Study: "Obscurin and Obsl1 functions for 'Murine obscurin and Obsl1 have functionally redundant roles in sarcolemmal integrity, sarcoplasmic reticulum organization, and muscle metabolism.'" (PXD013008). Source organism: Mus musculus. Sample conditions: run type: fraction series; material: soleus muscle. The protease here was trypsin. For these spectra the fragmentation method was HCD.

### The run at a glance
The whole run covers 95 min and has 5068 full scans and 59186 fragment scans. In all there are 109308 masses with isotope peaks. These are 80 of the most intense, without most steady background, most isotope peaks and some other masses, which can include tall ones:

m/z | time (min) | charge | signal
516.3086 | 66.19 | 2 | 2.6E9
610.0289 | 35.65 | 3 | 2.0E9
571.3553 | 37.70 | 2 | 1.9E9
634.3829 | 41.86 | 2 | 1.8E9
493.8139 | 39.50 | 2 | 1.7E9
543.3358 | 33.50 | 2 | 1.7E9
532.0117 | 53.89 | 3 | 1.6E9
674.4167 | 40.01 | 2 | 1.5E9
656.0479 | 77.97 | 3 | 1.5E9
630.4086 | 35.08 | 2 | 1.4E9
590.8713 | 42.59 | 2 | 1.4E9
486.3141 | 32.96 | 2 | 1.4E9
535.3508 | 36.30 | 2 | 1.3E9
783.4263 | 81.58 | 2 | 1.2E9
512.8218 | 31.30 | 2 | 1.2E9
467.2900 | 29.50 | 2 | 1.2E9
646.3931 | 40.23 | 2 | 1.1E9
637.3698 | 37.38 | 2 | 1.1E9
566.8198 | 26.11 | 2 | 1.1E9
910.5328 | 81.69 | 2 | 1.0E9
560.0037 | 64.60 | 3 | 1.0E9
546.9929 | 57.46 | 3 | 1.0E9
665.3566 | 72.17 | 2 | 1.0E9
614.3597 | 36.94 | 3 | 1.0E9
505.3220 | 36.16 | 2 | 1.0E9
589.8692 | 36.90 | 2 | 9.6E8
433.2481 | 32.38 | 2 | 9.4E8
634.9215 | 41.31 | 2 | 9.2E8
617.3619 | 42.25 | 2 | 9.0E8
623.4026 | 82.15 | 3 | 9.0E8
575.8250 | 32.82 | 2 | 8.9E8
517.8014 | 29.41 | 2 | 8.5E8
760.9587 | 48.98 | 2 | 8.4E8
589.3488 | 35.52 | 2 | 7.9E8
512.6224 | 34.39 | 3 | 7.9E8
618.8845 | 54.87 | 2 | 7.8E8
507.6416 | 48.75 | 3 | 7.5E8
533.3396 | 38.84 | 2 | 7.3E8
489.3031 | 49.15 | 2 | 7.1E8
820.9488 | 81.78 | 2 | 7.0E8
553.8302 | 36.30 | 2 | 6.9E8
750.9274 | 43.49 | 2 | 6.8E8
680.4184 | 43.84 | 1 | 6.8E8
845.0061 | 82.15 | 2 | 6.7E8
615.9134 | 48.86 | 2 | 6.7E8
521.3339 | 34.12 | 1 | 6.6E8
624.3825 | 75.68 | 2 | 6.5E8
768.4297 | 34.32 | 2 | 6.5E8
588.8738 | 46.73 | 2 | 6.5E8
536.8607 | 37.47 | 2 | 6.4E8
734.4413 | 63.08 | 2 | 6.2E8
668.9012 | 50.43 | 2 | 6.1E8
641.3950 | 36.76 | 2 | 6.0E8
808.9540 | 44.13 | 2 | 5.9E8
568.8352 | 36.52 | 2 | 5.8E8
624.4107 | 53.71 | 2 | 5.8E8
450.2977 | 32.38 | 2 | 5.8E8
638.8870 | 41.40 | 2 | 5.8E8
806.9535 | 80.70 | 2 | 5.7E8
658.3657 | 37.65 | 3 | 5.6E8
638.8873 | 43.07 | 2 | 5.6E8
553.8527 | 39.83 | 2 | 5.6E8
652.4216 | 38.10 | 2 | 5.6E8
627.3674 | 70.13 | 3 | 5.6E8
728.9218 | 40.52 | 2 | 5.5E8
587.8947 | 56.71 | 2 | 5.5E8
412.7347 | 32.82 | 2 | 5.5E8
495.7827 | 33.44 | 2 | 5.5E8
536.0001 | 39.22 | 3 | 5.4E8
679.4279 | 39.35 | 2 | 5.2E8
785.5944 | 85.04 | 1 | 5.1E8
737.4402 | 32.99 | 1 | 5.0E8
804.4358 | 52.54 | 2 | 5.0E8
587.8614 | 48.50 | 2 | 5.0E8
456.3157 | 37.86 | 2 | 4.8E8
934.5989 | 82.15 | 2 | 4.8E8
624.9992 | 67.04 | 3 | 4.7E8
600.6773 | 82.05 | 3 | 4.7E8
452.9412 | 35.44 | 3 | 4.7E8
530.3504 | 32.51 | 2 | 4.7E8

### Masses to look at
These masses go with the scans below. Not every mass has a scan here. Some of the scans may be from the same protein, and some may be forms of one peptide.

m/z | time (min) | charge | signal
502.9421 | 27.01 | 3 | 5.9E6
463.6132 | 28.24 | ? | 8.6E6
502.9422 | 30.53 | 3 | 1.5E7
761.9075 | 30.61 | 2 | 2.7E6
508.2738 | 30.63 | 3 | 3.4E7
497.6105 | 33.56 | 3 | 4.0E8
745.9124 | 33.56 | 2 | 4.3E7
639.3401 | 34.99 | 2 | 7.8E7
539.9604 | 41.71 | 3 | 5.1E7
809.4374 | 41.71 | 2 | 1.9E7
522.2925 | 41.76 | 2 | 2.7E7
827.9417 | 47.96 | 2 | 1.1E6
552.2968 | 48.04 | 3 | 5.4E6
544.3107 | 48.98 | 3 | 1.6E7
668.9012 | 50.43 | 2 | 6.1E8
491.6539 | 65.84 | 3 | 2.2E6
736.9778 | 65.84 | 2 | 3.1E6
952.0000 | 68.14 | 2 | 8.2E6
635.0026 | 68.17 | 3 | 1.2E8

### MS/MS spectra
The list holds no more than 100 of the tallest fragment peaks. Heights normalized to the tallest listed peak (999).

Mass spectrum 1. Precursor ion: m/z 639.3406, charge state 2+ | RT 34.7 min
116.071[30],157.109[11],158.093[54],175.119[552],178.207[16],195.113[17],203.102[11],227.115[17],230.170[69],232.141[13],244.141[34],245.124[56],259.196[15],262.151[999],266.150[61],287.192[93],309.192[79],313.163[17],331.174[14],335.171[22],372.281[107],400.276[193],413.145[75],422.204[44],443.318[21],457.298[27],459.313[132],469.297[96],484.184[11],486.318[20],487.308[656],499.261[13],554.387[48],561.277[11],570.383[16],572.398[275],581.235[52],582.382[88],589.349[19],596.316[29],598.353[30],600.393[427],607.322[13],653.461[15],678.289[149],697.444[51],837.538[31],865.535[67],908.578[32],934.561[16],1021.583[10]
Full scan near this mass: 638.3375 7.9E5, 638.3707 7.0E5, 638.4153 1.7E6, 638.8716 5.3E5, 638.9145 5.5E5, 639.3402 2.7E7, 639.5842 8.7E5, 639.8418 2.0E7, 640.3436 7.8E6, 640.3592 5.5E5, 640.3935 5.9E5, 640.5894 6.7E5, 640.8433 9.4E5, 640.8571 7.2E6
ID: (+229.16)-GLSLPPAC(+47.98)SR
Match confidence: high, 90%
Fragment annotation:
  157.109 y1-18
  158.093 y1-17
  175.119 y1
  195.113 int(PP)
  230.170 tag ion
  244.141 y2-18
  245.124 y2-17
  259.196 a1
  262.151 y2
  266.150 int(PPA)
  287.192 b1
  372.281 a2
  400.276 b2
  413.145 y3
  459.313 a3
  469.297 b3-18
  484.184 y4
  487.308 b3
  572.398 a4
  581.235 y5
  582.382 b4-18
  600.393 b4
  678.289 y6
  697.444 b5
  837.538 a7
  865.535 b7

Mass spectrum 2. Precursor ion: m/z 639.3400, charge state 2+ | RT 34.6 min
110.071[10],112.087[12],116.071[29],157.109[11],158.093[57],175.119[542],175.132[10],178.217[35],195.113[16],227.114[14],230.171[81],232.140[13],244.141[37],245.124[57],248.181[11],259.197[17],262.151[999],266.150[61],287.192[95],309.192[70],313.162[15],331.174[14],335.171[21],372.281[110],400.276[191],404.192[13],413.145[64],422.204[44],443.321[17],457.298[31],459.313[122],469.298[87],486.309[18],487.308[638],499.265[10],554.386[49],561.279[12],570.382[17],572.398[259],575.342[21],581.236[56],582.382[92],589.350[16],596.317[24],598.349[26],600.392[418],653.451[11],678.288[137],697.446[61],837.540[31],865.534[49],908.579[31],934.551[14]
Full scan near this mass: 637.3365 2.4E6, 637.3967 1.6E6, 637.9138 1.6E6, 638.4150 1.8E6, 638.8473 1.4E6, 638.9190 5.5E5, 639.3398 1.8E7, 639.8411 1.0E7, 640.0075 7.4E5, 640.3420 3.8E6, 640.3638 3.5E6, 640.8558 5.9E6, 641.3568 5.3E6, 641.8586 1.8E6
The same precursor as scan 1 and at about the same time. Shared peaks include scan 1's b4, b5, b7, y1, y2, y3, y5 and y6.
ID: (+229.16)-GLSLPPAC(+47.98)SR
Match confidence: high, 90%
Fragment annotation:
  112.087 imm. R-17
  157.109 y1-18
  158.093 y1-17
  175.119 y1
  195.113 int(PP)
  230.171 tag ion
  244.141 y2-18
  245.124 y2-17
  259.197 a1
  262.151 y2
  266.150 int(PPA)
  287.192 b1
  372.281 a2
  400.276 b2
  413.145 y3
  459.313 a3
  469.298 b3-18
  487.308 b3
  572.398 a4
  581.236 y5
  582.382 b4-18
  600.392 b4
  678.288 y6
  697.446 b5
  837.540 a7
  865.534 b7

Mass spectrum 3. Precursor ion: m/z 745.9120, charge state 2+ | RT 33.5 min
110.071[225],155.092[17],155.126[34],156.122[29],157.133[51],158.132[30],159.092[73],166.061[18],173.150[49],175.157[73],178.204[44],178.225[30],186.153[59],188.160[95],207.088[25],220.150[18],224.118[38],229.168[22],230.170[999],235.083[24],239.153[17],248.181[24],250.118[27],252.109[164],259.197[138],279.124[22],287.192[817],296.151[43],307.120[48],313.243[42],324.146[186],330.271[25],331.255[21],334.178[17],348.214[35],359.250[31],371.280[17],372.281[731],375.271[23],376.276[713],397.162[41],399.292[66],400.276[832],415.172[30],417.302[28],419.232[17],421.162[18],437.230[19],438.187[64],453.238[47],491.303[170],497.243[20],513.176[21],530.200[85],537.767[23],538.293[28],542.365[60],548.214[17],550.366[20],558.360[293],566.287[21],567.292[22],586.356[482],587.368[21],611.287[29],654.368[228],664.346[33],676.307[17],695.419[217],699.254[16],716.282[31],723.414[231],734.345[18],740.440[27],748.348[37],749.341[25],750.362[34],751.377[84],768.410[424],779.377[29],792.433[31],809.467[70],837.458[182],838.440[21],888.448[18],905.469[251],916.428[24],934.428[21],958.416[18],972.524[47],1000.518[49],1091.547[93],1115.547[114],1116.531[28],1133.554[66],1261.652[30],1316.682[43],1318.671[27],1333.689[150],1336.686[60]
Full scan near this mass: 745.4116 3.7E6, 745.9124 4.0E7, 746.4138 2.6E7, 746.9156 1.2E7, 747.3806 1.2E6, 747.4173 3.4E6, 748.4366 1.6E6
ID: (+229.16)-GIWHNYDK(+229.16)
Match confidence: very high, 99%
Fragment annotation:
  110.071 imm. H
  159.092 imm. W
  230.170 tag ion
  252.109 int(HN)
  259.197 a1
  287.192 b1
  296.151 int(WH-28)
  324.146 int(WH)
  359.250 y1-17
  372.281 a2
  376.276 y1
  400.276 b2
  415.172 int(HNY)
  419.232 b5^2
  437.230 int(IWH)
  438.187 int(WHN)
  453.238 y5^2
  491.303 y2
  530.200 int(HNYD)
  537.767 y6-17^2
  558.360 a3
  586.356 b3
  654.368 y3
  695.419 a4
  723.414 b4
  751.377 y4-17
  768.410 y4
  809.467 a5
  837.458 b5
  888.448 y5-17
  905.469 y5
  972.524 a6
  1000.518 b6
  1091.547 y6
  1115.547 b7

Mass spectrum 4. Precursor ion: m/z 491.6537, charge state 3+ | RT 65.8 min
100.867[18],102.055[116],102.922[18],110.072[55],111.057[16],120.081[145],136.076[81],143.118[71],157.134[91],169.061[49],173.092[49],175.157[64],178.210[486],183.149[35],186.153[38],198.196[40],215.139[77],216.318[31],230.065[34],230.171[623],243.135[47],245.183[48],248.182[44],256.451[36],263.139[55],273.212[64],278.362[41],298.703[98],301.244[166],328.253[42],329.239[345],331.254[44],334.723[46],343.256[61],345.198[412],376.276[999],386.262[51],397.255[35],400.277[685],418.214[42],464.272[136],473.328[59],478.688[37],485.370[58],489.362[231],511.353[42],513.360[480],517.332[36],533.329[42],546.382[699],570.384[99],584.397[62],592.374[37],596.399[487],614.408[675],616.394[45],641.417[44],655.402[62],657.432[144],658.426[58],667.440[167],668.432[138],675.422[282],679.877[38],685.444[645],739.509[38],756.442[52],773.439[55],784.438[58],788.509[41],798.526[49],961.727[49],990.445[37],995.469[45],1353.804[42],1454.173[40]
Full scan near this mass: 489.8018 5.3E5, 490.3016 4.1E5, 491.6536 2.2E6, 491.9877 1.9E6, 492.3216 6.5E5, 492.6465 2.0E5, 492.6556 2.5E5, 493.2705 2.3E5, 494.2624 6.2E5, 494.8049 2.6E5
ID: (+229.16)-VAITALEGLK(+229.16)
Match confidence: very high, 99%
Fragment annotation:
  102.055 imm. E
  173.092 int(TA)
  215.139 int(IT)
  230.171 tag ion
  243.135 int(LE)
  245.183 y2^2
  301.244 a1
  329.239 b1
  376.276 y1
  400.277 b2
  485.370 a3
  489.362 y2
  513.360 b3
  546.382 y3
  596.399 b4-18
  614.408 b4
  667.440 b5-18
  675.422 y4
  685.444 b5
  788.509 y5
  798.526 b6

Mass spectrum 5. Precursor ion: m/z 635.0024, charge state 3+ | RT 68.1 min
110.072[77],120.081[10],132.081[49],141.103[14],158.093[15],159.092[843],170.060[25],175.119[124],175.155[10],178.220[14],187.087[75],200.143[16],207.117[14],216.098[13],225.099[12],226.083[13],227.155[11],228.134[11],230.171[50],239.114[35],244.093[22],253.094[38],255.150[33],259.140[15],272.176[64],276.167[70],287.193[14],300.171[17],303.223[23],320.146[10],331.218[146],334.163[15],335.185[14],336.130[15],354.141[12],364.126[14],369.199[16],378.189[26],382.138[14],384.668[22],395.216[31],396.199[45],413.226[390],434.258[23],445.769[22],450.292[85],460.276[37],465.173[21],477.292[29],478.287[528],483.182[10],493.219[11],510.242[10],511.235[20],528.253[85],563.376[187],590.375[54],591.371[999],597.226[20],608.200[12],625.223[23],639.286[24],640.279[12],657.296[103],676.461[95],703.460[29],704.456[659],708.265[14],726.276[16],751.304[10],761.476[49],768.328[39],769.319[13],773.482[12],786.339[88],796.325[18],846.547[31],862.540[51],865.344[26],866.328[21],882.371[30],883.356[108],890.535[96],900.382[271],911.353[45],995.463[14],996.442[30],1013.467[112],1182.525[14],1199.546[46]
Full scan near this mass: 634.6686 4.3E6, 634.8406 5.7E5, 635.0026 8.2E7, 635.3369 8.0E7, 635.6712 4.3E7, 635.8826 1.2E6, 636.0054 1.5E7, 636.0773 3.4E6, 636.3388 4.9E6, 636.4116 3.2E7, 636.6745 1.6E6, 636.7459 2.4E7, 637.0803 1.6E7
ID: (+229.16)-TFLIWINEEDHTR
Match confidence: very high, 99%
Fragment annotation:
  110.072 imm. H
  120.081 imm. F
  158.093 y1-17
  159.092 imm. W
  175.119 y1
  207.117 y3^2
  216.098 int(NE-28)
  225.099 int(DH-28)
  226.083 int(NE-18)
  228.134 int(IN)
  230.171 tag ion
  239.114 int(HT)
  244.093 int(NE)
  253.094 int(DH)
  259.140 y2-17
  272.176 int(IW-28)
  276.167 y2
  300.171 int(IW)
  303.223 a1
  320.146 y5-18^2
  331.218 b1
  336.130 int(DHT-18)
  354.141 int(DHT)
  364.126 int(EDH-18)
  382.138 int(EDH)
  384.668 y6-18^2
  395.216 y3-18
  396.199 y3-17
  413.226 y3
  450.292 a2
  460.276 b2-18
  478.287 b2
  483.182 int(EDHT)
  510.242 y4-18
  528.253 y4
  563.376 a3
  591.371 b3
  639.286 y5-18
  657.296 y5
  676.461 a4
  704.456 b4
  768.328 y6-18
  769.319 y6-17
  786.339 y6
  862.540 a5
  882.371 y7-18
  883.356 y7-17
  890.535 b5
  900.382 y7
  995.463 y8-18
  996.442 y8-17
  1013.467 y8
  1182.525 y9-17
  1199.546 y9

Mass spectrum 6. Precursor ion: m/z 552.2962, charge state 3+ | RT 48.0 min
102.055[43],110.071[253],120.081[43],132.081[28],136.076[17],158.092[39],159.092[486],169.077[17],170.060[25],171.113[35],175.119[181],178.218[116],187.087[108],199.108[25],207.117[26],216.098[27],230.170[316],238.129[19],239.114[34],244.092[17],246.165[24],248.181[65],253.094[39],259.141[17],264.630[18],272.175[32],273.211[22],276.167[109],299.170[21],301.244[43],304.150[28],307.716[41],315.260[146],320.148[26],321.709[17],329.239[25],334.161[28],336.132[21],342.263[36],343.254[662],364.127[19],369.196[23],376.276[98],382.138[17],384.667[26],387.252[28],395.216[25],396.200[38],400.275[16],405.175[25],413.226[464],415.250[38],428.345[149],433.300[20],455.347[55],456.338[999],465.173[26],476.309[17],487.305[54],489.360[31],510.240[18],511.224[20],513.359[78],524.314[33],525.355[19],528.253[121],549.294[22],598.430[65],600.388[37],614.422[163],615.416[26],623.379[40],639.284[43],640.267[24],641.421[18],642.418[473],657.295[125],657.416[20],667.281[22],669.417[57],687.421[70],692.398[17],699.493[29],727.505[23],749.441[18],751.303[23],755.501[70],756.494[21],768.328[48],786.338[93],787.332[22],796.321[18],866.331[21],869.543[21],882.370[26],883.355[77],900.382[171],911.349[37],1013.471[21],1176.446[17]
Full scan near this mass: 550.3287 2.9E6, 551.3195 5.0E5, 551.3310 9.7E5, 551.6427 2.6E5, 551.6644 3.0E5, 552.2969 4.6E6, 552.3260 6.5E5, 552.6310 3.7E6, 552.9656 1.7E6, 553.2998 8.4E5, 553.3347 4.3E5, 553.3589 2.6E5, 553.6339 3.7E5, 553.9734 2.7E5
Against scan 5, this peptide measures about 248.12 Da lighter. Shared peaks include that scan's y2, y3, y3^2, y4, y5, y6, y7 and y8. Shifted by that mass: that scan's b3 to 343.254 (b1 here), b4 to 456.338 (b2 here), b5 to 642.418 (b3 here).
ID: (+229.16)-LIWINEEDHTR
Match confidence: very high, 99%
Fragment annotation:
  102.055 imm. E
  110.071 imm. H
  158.092 y1-17
  159.092 imm. W
  175.119 y1
  207.117 y3^2
  216.098 int(NE-28)
  230.170 tag ion
  239.114 int(HT)
  244.092 int(NE)
  253.094 int(DH)
  259.141 y2-17
  264.630 y4^2
  276.167 y2
  315.260 a1
  320.148 y5-18^2
  343.254 b1
  364.127 int(EDH-18)
  382.138 int(EDH)
  384.667 y6-18^2
  395.216 y3-18
  396.200 y3-17
  413.226 y3
  428.345 a2
  456.338 b2
  510.240 y4-18
  511.224 y4-17
  528.253 y4
  614.422 a3
  639.284 y5-18
  640.267 y5-17
  642.418 b3
  657.295 y5
  727.505 a4
  755.501 b4
  768.328 y6-18
  786.338 y6
  869.543 b5
  882.370 y7-18
  883.355 y7-17
  900.382 y7
  1013.471 y8

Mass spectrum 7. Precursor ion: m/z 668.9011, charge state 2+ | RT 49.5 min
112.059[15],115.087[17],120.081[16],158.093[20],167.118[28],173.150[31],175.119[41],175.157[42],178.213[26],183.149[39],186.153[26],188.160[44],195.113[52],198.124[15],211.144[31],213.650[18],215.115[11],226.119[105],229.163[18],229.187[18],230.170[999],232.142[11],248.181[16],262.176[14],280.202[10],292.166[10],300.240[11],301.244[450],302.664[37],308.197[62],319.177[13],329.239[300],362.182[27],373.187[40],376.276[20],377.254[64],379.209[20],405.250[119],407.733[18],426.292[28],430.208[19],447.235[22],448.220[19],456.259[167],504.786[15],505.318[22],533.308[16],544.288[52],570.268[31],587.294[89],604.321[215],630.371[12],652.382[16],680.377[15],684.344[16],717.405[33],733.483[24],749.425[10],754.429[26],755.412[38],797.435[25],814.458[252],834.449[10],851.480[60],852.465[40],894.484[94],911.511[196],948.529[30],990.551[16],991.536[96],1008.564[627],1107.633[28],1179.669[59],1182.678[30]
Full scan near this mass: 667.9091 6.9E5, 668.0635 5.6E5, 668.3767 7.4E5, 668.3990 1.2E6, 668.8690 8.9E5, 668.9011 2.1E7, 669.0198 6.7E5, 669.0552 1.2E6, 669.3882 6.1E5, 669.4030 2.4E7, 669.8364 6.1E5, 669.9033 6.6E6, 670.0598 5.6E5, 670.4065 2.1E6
ID: (+229.16)-VPPPLPQFGR
Match confidence: very high, 99%
Fragment annotation:
  120.081 imm. F
  158.093 y1-17
  167.118 int(PP-28)
  175.119 y1
  183.149 int(PL-28)
  195.113 int(PP)
  198.124 int(PQ-28)
  211.144 int(PL)
  215.115 y2-17
  226.119 int(PQ)
  230.170 tag ion
  232.142 y2
  292.166 int(PPP)
  301.244 a1
  302.664 y5^2
  308.197 int(PPL)
  329.239 b1
  362.182 y3-17
  373.187 int(PQF)
  379.209 y3
  405.250 int(PPPL)
  407.733 y7^2
  426.292 b2
  430.208 int(PQFG)
  456.259 y8^2
  504.786 y9^2
  533.308 int(PPLPQ)
  587.294 y5-17
  604.321 y5
  680.377 int(PPLPQF)
  717.405 y6
  733.483 b5
  797.435 y7-17
  814.458 y7
  894.484 y8-17
  911.511 y8
  991.536 y9-17
  1008.564 y9

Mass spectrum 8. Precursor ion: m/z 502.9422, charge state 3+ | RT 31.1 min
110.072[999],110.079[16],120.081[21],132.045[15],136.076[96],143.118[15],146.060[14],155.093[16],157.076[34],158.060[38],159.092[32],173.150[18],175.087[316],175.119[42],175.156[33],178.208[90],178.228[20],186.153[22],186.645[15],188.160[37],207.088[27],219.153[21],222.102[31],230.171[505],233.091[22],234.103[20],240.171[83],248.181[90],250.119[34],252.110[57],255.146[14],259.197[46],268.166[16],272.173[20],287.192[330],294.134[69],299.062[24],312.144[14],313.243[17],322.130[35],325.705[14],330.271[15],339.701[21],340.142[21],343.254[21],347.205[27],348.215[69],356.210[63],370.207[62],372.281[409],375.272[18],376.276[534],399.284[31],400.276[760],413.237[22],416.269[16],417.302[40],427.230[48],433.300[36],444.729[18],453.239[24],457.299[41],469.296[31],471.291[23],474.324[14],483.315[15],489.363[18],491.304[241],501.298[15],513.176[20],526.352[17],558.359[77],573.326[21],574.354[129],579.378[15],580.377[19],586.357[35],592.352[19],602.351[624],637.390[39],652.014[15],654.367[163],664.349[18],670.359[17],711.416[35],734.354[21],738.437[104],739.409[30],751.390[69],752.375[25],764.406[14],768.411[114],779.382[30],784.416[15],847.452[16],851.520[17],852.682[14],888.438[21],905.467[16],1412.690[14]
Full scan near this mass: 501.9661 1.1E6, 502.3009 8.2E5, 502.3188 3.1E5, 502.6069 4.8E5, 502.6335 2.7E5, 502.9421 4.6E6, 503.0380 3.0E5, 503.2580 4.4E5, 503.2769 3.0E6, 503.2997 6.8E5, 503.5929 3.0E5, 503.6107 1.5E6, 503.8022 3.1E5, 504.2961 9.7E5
Relative to scan 3, this peptide measures about 16.00 Da heavier. Recurring here: scan 3's b1, b2, y1, y2, y3, y4, y5 and y5^2. Moved by the same mass, divided by the ion's charge: scan 3's b3 to 602.351, b4 to 739.409, b5^2 to 427.230.
ID: (+229.16)-GIW(+15.99)HNYDK(+229.16)
Match confidence: moderate, 75%
Fragment annotation:
  110.072 imm. H
  136.076 imm. Y
  159.092 imm. W
  230.171 tag ion
  252.110 int(HN)
  259.197 a1
  287.192 b1
  312.144 int(W(+15.99)H-28)
  340.142 int(W(+15.99)H)
  370.207 b4^2
  372.281 a2
  376.276 y1
  400.276 b2
  427.230 b5^2
  444.729 y5-17^2
  453.239 y5^2
  491.304 y2
  574.354 a3
  602.351 b3
  654.367 y3
  711.416 a4
  739.409 b4
  751.390 y4-17
  768.411 y4
  888.438 y5-17
  905.467 y5

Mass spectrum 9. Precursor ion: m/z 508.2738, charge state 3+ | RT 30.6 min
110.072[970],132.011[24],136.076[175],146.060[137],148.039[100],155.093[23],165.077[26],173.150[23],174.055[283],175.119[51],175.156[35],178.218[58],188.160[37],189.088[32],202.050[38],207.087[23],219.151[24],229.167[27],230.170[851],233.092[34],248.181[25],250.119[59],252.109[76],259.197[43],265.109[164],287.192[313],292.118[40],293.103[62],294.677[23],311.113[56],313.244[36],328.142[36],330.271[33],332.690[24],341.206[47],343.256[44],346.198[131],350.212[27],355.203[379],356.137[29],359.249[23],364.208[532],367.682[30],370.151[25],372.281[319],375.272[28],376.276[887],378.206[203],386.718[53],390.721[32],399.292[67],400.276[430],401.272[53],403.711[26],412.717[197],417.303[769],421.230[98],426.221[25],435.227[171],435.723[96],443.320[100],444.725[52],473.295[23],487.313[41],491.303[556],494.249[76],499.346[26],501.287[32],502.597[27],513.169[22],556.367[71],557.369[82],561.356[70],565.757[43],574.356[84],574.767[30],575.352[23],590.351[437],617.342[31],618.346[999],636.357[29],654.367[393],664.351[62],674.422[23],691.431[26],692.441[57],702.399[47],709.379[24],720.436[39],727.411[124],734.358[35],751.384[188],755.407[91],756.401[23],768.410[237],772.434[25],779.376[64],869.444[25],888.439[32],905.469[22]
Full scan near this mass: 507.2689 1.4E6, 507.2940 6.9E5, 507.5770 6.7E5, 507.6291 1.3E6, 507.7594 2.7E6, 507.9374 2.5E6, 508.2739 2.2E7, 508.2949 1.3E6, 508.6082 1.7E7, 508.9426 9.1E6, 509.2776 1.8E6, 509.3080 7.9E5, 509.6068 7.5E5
Against scan 3, this peptide measures about 31.99 Da heavier. The peaks in common include scan 3's b1, b2, y1, y2, y3, y4 and y5. Shifted by that mass, divided by the ion's charge: scan 3's b3 to 618.346, b4 to 755.407, b5 to 869.444, b5^2 to 435.227.
ID: (+229.16)-GIW(+31.99)HNYDK(+229.16)
Match confidence: high, 90%
Fragment annotation:
  110.072 imm. H
  136.076 imm. Y
  230.170 tag ion
  252.109 int(HN)
  259.197 a1
  287.192 b1
  328.142 int(W(+31.99)H-28)
  356.137 int(W(+31.99)H)
  359.249 y1-17
  372.281 a2
  376.276 y1
  378.206 b4^2
  400.276 b2
  426.221 b5-18^2
  435.227 b5^2
  444.725 y5-17^2
  473.295 y2-18
  491.303 y2
  502.597 p-17^3
  565.757 b7-17^2
  590.351 a3
  618.346 b3
  636.357 y3-18
  654.367 y3
  727.411 a4
  751.384 y4-17
  755.407 b4
  768.410 y4
  869.444 b5
  888.439 y5-17
  905.469 y5

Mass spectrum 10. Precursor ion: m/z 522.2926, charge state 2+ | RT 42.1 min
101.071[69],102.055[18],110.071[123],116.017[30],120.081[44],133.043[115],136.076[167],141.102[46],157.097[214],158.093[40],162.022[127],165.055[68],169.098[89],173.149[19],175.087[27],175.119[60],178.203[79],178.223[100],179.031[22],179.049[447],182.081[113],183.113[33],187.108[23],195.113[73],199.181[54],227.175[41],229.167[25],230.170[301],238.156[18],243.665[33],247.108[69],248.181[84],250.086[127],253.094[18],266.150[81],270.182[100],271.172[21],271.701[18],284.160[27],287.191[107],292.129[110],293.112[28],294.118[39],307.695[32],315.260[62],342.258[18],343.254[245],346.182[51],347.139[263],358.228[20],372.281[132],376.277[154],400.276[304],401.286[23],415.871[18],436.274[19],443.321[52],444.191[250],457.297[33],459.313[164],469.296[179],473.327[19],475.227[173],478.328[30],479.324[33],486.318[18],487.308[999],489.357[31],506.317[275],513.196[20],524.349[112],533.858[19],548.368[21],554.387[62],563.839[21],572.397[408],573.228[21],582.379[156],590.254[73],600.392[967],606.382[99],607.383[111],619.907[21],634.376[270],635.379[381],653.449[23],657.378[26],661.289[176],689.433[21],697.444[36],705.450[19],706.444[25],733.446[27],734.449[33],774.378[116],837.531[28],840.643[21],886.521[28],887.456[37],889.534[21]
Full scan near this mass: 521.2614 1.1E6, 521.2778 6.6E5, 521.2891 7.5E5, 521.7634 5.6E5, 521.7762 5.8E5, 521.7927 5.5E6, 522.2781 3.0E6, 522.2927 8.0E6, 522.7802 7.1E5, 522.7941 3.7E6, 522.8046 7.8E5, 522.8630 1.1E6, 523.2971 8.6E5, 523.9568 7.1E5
Compared with scan 2, this peptide measures about 234.09 Da lighter. The peaks in common include scan 2's b1, b2, b3, b4 and b5. Moved by the same mass: that scan's y3 to 179.049 (y1 here), y5 to 347.139 (y3 here), y6 to 444.191 (y4 here).
ID: (+229.16)-GLSLPPAC(+57.02)
Match confidence: very high, 99%
Fragment annotation:
  133.043 imm. C(cam)
  179.049 y1
  230.170 tag ion
  250.086 y2
  266.150 int(PPA)
  287.191 b1
  347.139 y3
  372.281 a2
  400.276 b2
  444.191 y4
  459.313 a3
  469.296 b3-18
  487.308 b3
  572.397 a4
  582.379 b4-18
  600.392 b4
  697.444 b5

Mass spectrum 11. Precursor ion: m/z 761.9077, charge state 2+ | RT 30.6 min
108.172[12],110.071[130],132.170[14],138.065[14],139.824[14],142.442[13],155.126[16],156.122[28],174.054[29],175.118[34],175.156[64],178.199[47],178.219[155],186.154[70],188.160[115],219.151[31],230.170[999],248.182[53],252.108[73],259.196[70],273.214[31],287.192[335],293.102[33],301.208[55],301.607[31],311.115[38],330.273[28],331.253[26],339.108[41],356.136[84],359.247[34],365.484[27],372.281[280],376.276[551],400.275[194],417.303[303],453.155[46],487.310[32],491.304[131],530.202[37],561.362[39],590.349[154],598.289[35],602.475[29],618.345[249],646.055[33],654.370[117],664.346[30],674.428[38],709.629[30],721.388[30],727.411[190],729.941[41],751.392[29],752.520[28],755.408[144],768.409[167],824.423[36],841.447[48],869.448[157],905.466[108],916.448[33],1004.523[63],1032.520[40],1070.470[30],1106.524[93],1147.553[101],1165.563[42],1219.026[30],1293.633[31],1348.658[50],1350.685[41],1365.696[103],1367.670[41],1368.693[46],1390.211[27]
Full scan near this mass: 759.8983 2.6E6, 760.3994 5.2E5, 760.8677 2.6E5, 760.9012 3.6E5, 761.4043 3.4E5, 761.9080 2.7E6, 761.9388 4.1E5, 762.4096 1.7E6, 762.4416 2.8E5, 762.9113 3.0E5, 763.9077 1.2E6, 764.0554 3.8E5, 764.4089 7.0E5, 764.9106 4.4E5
The same neutral mass as scan 9, at another charge and at about the same time. Shared peaks include that scan's b3, b4, b5, y1, y2, y3, y4 and y5.
ID: (+229.16)-GIW(+31.99)HNYDK(+229.16)
Match confidence: high, 90%
Fragment annotation:
  110.071 imm. H
  230.170 tag ion
  252.108 int(HN)
  259.196 a1
  287.192 b1
  356.136 int(W(+31.99)H)
  359.247 y1-17
  372.281 a2
  376.276 y1
  400.275 b2
  491.304 y2
  530.202 int(HNYD)
  590.349 a3
  618.345 b3
  654.370 y3
  727.411 a4
  751.392 y4-17
  755.408 b4
  768.409 y4
  869.448 b5
  905.466 y5
  1004.523 a6
  1032.520 b6
  1106.524 y6-17
  1147.553 b7

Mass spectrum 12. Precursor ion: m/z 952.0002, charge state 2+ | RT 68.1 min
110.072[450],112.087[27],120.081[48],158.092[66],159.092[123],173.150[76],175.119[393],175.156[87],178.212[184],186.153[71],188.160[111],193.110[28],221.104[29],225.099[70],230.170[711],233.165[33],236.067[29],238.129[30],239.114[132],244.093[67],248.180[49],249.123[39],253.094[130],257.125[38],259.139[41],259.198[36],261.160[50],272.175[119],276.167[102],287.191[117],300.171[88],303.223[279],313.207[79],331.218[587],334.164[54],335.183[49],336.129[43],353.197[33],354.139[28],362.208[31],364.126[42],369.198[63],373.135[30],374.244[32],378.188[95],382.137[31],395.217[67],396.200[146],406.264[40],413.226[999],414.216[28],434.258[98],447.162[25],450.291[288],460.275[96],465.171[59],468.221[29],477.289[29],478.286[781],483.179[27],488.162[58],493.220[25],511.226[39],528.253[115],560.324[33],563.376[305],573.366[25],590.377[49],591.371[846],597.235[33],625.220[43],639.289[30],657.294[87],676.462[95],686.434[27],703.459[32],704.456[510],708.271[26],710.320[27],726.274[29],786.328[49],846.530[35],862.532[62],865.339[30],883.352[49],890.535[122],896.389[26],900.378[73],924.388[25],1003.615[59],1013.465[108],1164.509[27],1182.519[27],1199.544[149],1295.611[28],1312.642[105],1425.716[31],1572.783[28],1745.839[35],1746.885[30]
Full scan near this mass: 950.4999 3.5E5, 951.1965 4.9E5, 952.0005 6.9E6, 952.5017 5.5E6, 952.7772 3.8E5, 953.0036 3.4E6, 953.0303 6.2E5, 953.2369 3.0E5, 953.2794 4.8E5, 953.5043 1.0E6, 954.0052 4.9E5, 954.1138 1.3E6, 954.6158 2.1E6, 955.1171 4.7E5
Same neutral mass as scan 5, in a different charge state and at about the same time. Recurring here: that scan's y1, y2, y3, y4, y5, y7, y8 and y9.
ID: (+229.16)-TFLIWINEEDHTR
Match confidence: very high, 99%
Fragment annotation:
  110.072 imm. H
  112.087 imm. R-17
  120.081 imm. F
  158.092 y1-17
  159.092 imm. W
  175.119 y1
  221.104 int(HT-18)
  225.099 int(DH-28)
  230.170 tag ion
  233.165 int(FL-28)
  239.114 int(HT)
  244.093 int(NE)
  253.094 int(DH)
  259.139 y2-17
  261.160 int(FL)
  272.175 int(IW-28)
  276.167 y2
  300.171 int(IW)
  303.223 a1
  331.218 b1
  336.129 int(DHT-18)
  354.139 int(DHT)
  364.126 int(EDH-18)
  373.135 int(NEE)
  374.244 int(FLI)
  382.137 int(EDH)
  395.217 y3-18
  396.200 y3-17
  413.226 y3
  414.216 int(WIN)
  450.291 a2
  460.275 b2-18
  478.286 b2
  488.162 int(NEED)
  511.226 y4-17
  528.253 y4
  560.324 int(FLIW)
  563.376 a3
  573.366 b3-18
  591.371 b3
  639.289 y5-18
  657.294 y5
  676.462 a4
  704.456 b4
  883.352 y7-17
  890.535 b5
  900.378 y7
  1003.615 b6
  1013.465 y8
  1182.519 y9-17
  1199.544 y9
  1295.611 y10-17
  1425.716 y11
  1572.783 y12

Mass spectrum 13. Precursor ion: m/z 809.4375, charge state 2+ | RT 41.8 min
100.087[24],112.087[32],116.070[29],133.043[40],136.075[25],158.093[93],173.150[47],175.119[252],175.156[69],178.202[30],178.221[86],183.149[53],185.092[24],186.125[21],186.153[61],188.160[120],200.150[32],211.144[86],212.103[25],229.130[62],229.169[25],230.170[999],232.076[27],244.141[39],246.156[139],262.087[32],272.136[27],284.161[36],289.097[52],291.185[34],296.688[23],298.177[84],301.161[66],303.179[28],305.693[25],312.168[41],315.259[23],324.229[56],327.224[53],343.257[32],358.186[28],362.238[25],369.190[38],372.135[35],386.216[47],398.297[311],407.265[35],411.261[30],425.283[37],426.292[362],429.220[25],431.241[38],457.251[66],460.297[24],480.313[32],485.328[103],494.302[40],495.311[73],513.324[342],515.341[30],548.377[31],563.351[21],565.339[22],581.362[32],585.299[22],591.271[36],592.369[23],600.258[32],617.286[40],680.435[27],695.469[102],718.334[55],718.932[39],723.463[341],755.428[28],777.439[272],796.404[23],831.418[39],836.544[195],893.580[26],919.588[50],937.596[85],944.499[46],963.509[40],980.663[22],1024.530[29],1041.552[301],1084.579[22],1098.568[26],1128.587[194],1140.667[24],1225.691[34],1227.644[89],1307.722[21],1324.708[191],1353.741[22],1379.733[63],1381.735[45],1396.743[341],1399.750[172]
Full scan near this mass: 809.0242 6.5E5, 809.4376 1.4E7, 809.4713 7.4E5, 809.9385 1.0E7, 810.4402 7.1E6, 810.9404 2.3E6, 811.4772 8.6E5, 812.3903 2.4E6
ID: (+229.16)-PVSPLLTC(+57.02)AGM(+15.99)AR
Match confidence: very high, 99%
Fragment annotation:
  112.087 imm. R-17
  133.043 imm. C(cam)
  158.093 y1-17
  175.119 y1
  229.130 y2-17
  230.170 tag ion
  246.156 y2
  284.161 int(VSP)
  289.097 int(C(+57.02)AG)
  298.177 int(SPL)
  324.229 int(PLL)
  327.224 b1
  386.216 y4-64
  398.297 a2
  411.261 int(SPLL)
  426.292 b2
  457.251 y5-64
  485.328 a3
  495.311 b3-18
  513.324 b3
  592.369 b4-18
  617.286 y6-64
  695.469 a5
  718.334 y7-64
  723.463 b5
  777.439 p-64^2
  831.418 y8-64
  836.544 b6
  919.588 b7-18
  937.596 b7
  944.499 y9-64
  1041.552 y10-64
  1128.587 y11-64
  1225.691 b10

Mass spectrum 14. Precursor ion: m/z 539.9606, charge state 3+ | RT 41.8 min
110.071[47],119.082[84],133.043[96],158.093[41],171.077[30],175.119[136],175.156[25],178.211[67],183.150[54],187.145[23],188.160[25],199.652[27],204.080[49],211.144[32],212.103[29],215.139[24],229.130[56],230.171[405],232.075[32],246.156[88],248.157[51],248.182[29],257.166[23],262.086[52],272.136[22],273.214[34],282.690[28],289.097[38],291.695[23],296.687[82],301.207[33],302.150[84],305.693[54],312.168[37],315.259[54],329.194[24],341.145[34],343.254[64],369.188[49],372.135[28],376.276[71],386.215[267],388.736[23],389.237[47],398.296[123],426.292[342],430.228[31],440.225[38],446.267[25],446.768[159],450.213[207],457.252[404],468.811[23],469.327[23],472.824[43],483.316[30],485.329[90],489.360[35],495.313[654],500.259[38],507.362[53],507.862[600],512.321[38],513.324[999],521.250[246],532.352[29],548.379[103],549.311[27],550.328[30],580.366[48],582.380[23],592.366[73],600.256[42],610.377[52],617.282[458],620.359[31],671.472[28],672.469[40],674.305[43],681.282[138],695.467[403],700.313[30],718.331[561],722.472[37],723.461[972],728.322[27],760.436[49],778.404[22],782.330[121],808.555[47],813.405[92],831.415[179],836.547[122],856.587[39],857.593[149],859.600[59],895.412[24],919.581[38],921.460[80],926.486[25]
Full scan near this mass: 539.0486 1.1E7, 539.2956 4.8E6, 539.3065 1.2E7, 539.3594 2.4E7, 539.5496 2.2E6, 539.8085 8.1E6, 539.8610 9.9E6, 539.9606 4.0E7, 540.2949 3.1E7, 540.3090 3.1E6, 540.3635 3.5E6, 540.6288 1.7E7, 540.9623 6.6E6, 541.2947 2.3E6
The same neutral mass as scan 13, at another charge and at about the same time. Shared peaks include scan 13's b2, b3, b5, b6, y1 and y2.
ID: (+229.16)-PVSPLLTC(+57.02)AGM(+15.99)AR
Match confidence: very high, 99%
Fragment annotation:
  133.043 imm. C(cam)
  158.093 y1-17
  175.119 y1
  183.150 int(PL-28)
  187.145 int(LT-28)
  204.080 int(C(+57.02)A-28)
  211.144 int(PL)
  215.139 int(LT)
  229.130 y2-17
  230.171 tag ion
  232.075 int(C(+57.02)A)
  246.156 y2
  262.086 int(TC(+57.02))
  289.097 int(C(+57.02)AG)
  329.194 y3-64
  341.145 y6^2
  369.188 y10^3
  386.215 y4-64
  398.296 a2
  426.292 b2
  450.213 y4
  457.252 y5-64
  485.329 a3
  495.313 b3-18
  513.324 b3
  521.250 y5
  582.380 a4
  592.366 b4-18
  610.377 b4
  617.282 y6-64
  681.282 y6
  695.467 a5
  718.331 y7-64
  723.461 b5
  782.330 y7
  808.555 a6
  831.415 y8-64
  836.547 b6
  895.412 y8
  919.581 b7-18

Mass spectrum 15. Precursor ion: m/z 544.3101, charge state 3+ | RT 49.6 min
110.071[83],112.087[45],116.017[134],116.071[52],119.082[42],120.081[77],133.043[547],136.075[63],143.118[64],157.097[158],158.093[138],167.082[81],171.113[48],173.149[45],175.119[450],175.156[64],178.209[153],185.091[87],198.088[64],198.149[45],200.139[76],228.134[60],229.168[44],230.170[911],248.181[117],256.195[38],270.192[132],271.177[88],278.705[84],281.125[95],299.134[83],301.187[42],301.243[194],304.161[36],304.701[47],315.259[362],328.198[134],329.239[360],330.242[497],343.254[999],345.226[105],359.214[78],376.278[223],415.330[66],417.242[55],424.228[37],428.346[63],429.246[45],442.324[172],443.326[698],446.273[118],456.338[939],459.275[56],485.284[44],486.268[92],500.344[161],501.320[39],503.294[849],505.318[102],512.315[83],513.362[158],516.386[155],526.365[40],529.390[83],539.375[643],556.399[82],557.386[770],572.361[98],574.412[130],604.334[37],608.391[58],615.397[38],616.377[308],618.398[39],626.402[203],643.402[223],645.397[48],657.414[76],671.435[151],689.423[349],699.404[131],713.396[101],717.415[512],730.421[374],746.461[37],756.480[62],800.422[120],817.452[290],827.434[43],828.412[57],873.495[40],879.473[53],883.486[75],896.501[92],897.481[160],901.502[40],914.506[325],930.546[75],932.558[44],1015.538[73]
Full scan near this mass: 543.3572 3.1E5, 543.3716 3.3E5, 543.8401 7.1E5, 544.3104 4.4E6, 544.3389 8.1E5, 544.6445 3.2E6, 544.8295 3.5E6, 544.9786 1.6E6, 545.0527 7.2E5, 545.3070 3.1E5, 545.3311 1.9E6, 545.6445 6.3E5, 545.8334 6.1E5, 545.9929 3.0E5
ID: (+229.16)-ILTC(+57.02)PSNLGTGLR
Match confidence: very high, 99%
Fragment annotation:
  112.087 imm. R-17
  133.043 imm. C(cam)
  143.118 int(LG-28)
  157.097 int(PS-28)
  158.093 y1-17
  167.082 int(PS-18)
  171.113 int(LG)
  175.119 y1
  185.091 int(PS)
  200.139 int(NL-28)
  228.134 int(NL)
  230.170 tag ion
  270.192 y2-18
  271.177 y2-17
  281.125 int(PSN-18)
  299.134 int(PSN)
  315.259 a1
  328.198 y3-17
  343.254 b1
  345.226 y3
  428.346 a2
  429.246 y4-17
  446.273 y4
  456.338 b2
  485.284 y5-18
  486.268 y5-17
  503.294 y5
  529.390 a3
  539.375 b3-18
  557.386 b3
  616.377 y6
  689.423 a4
  699.404 b4-18
  713.396 y7-17
  717.415 b4
  730.421 y7
  800.422 y8-17
  817.452 y8
  883.486 b6-18
  896.501 y9-18
  897.481 y9-17
  901.502 b6
  914.506 y9
  1015.538 b7

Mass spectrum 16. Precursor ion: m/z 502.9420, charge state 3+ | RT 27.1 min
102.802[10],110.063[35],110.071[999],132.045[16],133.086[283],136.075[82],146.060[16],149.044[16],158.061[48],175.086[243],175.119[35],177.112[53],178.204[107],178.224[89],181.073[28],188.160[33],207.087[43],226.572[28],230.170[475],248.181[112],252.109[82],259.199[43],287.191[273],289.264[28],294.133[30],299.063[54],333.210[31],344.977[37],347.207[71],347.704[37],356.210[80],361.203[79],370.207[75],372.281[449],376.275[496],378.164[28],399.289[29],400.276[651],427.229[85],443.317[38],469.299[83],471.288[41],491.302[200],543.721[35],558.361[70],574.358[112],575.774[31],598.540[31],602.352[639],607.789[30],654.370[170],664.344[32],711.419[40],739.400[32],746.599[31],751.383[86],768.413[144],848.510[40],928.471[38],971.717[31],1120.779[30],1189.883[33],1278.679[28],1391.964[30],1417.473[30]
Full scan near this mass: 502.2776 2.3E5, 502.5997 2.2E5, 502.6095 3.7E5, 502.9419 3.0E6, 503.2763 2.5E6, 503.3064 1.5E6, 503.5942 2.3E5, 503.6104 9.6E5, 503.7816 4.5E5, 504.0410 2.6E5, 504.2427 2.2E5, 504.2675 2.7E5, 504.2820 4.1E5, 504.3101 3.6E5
Against scan 3, this peptide measures about 15.99 Da heavier. Recurring here: scan 3's b1, b2, y1, y2, y3 and y4. Shifted by that mass, divided by the ion's charge: scan 3's b3 to 602.352, b5^2 to 427.229.
ID: (+229.16)-GIW(+15.99)HNYDK(+229.16)
Match confidence: moderate, 75%
Fragment annotation:
  110.071 imm. H
  136.075 imm. Y
  230.170 tag ion
  252.109 int(HN)
  259.199 a1
  287.191 b1
  361.203 b4-18^2
  370.207 b4^2
  372.281 a2
  376.275 y1
  400.276 b2
  427.229 b5^2
  491.302 y2
  574.358 a3
  602.352 b3
  654.370 y3
  751.383 y4-17
  768.413 y4

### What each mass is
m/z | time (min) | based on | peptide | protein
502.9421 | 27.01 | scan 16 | (+229.16)-GIW(+15.99)HNYDK(+229.16) (uncertain) | Ckmt2, if the peptide is right
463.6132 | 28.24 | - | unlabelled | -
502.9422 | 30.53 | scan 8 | (+229.16)-GIW(+15.99)HNYDK(+229.16) (uncertain) | Ckmt2, if the peptide is right
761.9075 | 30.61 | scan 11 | (+229.16)-GIW(+31.99)HNYDK(+229.16) | Ckmt2
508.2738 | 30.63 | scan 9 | (+229.16)-GIW(+31.99)HNYDK(+229.16) | Ckmt2
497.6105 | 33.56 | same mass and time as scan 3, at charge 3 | (+229.16)-GIWHNYDK(+229.16) | Ckmt2
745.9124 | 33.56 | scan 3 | (+229.16)-GIWHNYDK(+229.16) | Ckmt2
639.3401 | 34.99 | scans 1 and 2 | (+229.16)-GLSLPPAC(+47.98)SR | Ckmt2
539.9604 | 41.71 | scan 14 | (+229.16)-PVSPLLTC(+57.02)AGM(+15.99)AR | Ckmt2
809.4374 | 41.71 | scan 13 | (+229.16)-PVSPLLTC(+57.02)AGM(+15.99)AR | Ckmt2
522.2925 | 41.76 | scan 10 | (+229.16)-GLSLPPAC(+57.02) | Ckmt2 (or a close relative)
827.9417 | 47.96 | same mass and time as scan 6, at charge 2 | (+229.16)-LIWINEEDHTR | Ckmt2
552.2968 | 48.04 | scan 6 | (+229.16)-LIWINEEDHTR | Ckmt2
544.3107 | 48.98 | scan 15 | (+229.16)-ILTC(+57.02)PSNLGTGLR | Ckmt2 (or a close relative)
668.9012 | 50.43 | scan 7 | (+229.16)-VPPPLPQFGR | Ckmt2
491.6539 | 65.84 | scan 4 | (+229.16)-VAITALEGLK(+229.16) | Ckmt2
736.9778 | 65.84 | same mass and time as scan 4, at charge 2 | (+229.16)-VAITALEGLK(+229.16) | Ckmt2
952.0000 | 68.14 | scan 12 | (+229.16)-TFLIWINEEDHTR | Ckmt2
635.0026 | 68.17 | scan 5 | (+229.16)-TFLIWINEEDHTR | Ckmt2

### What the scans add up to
- Scans 1, 2, 3, 4, 5, 6, 7, 9, 10, 11, 12, 13, 14 and 15: 9 peptides of Creatine kinase S-type, mitochondrial (Ckmt2, Q6P8J7). These scans cover residues 173-182, 191-200, 231-243, 250-270, 314-326 and 409-418 of its 419 residues. 2 of the peptides could also come from a close relative. Scans 8 and 16 may belong here too.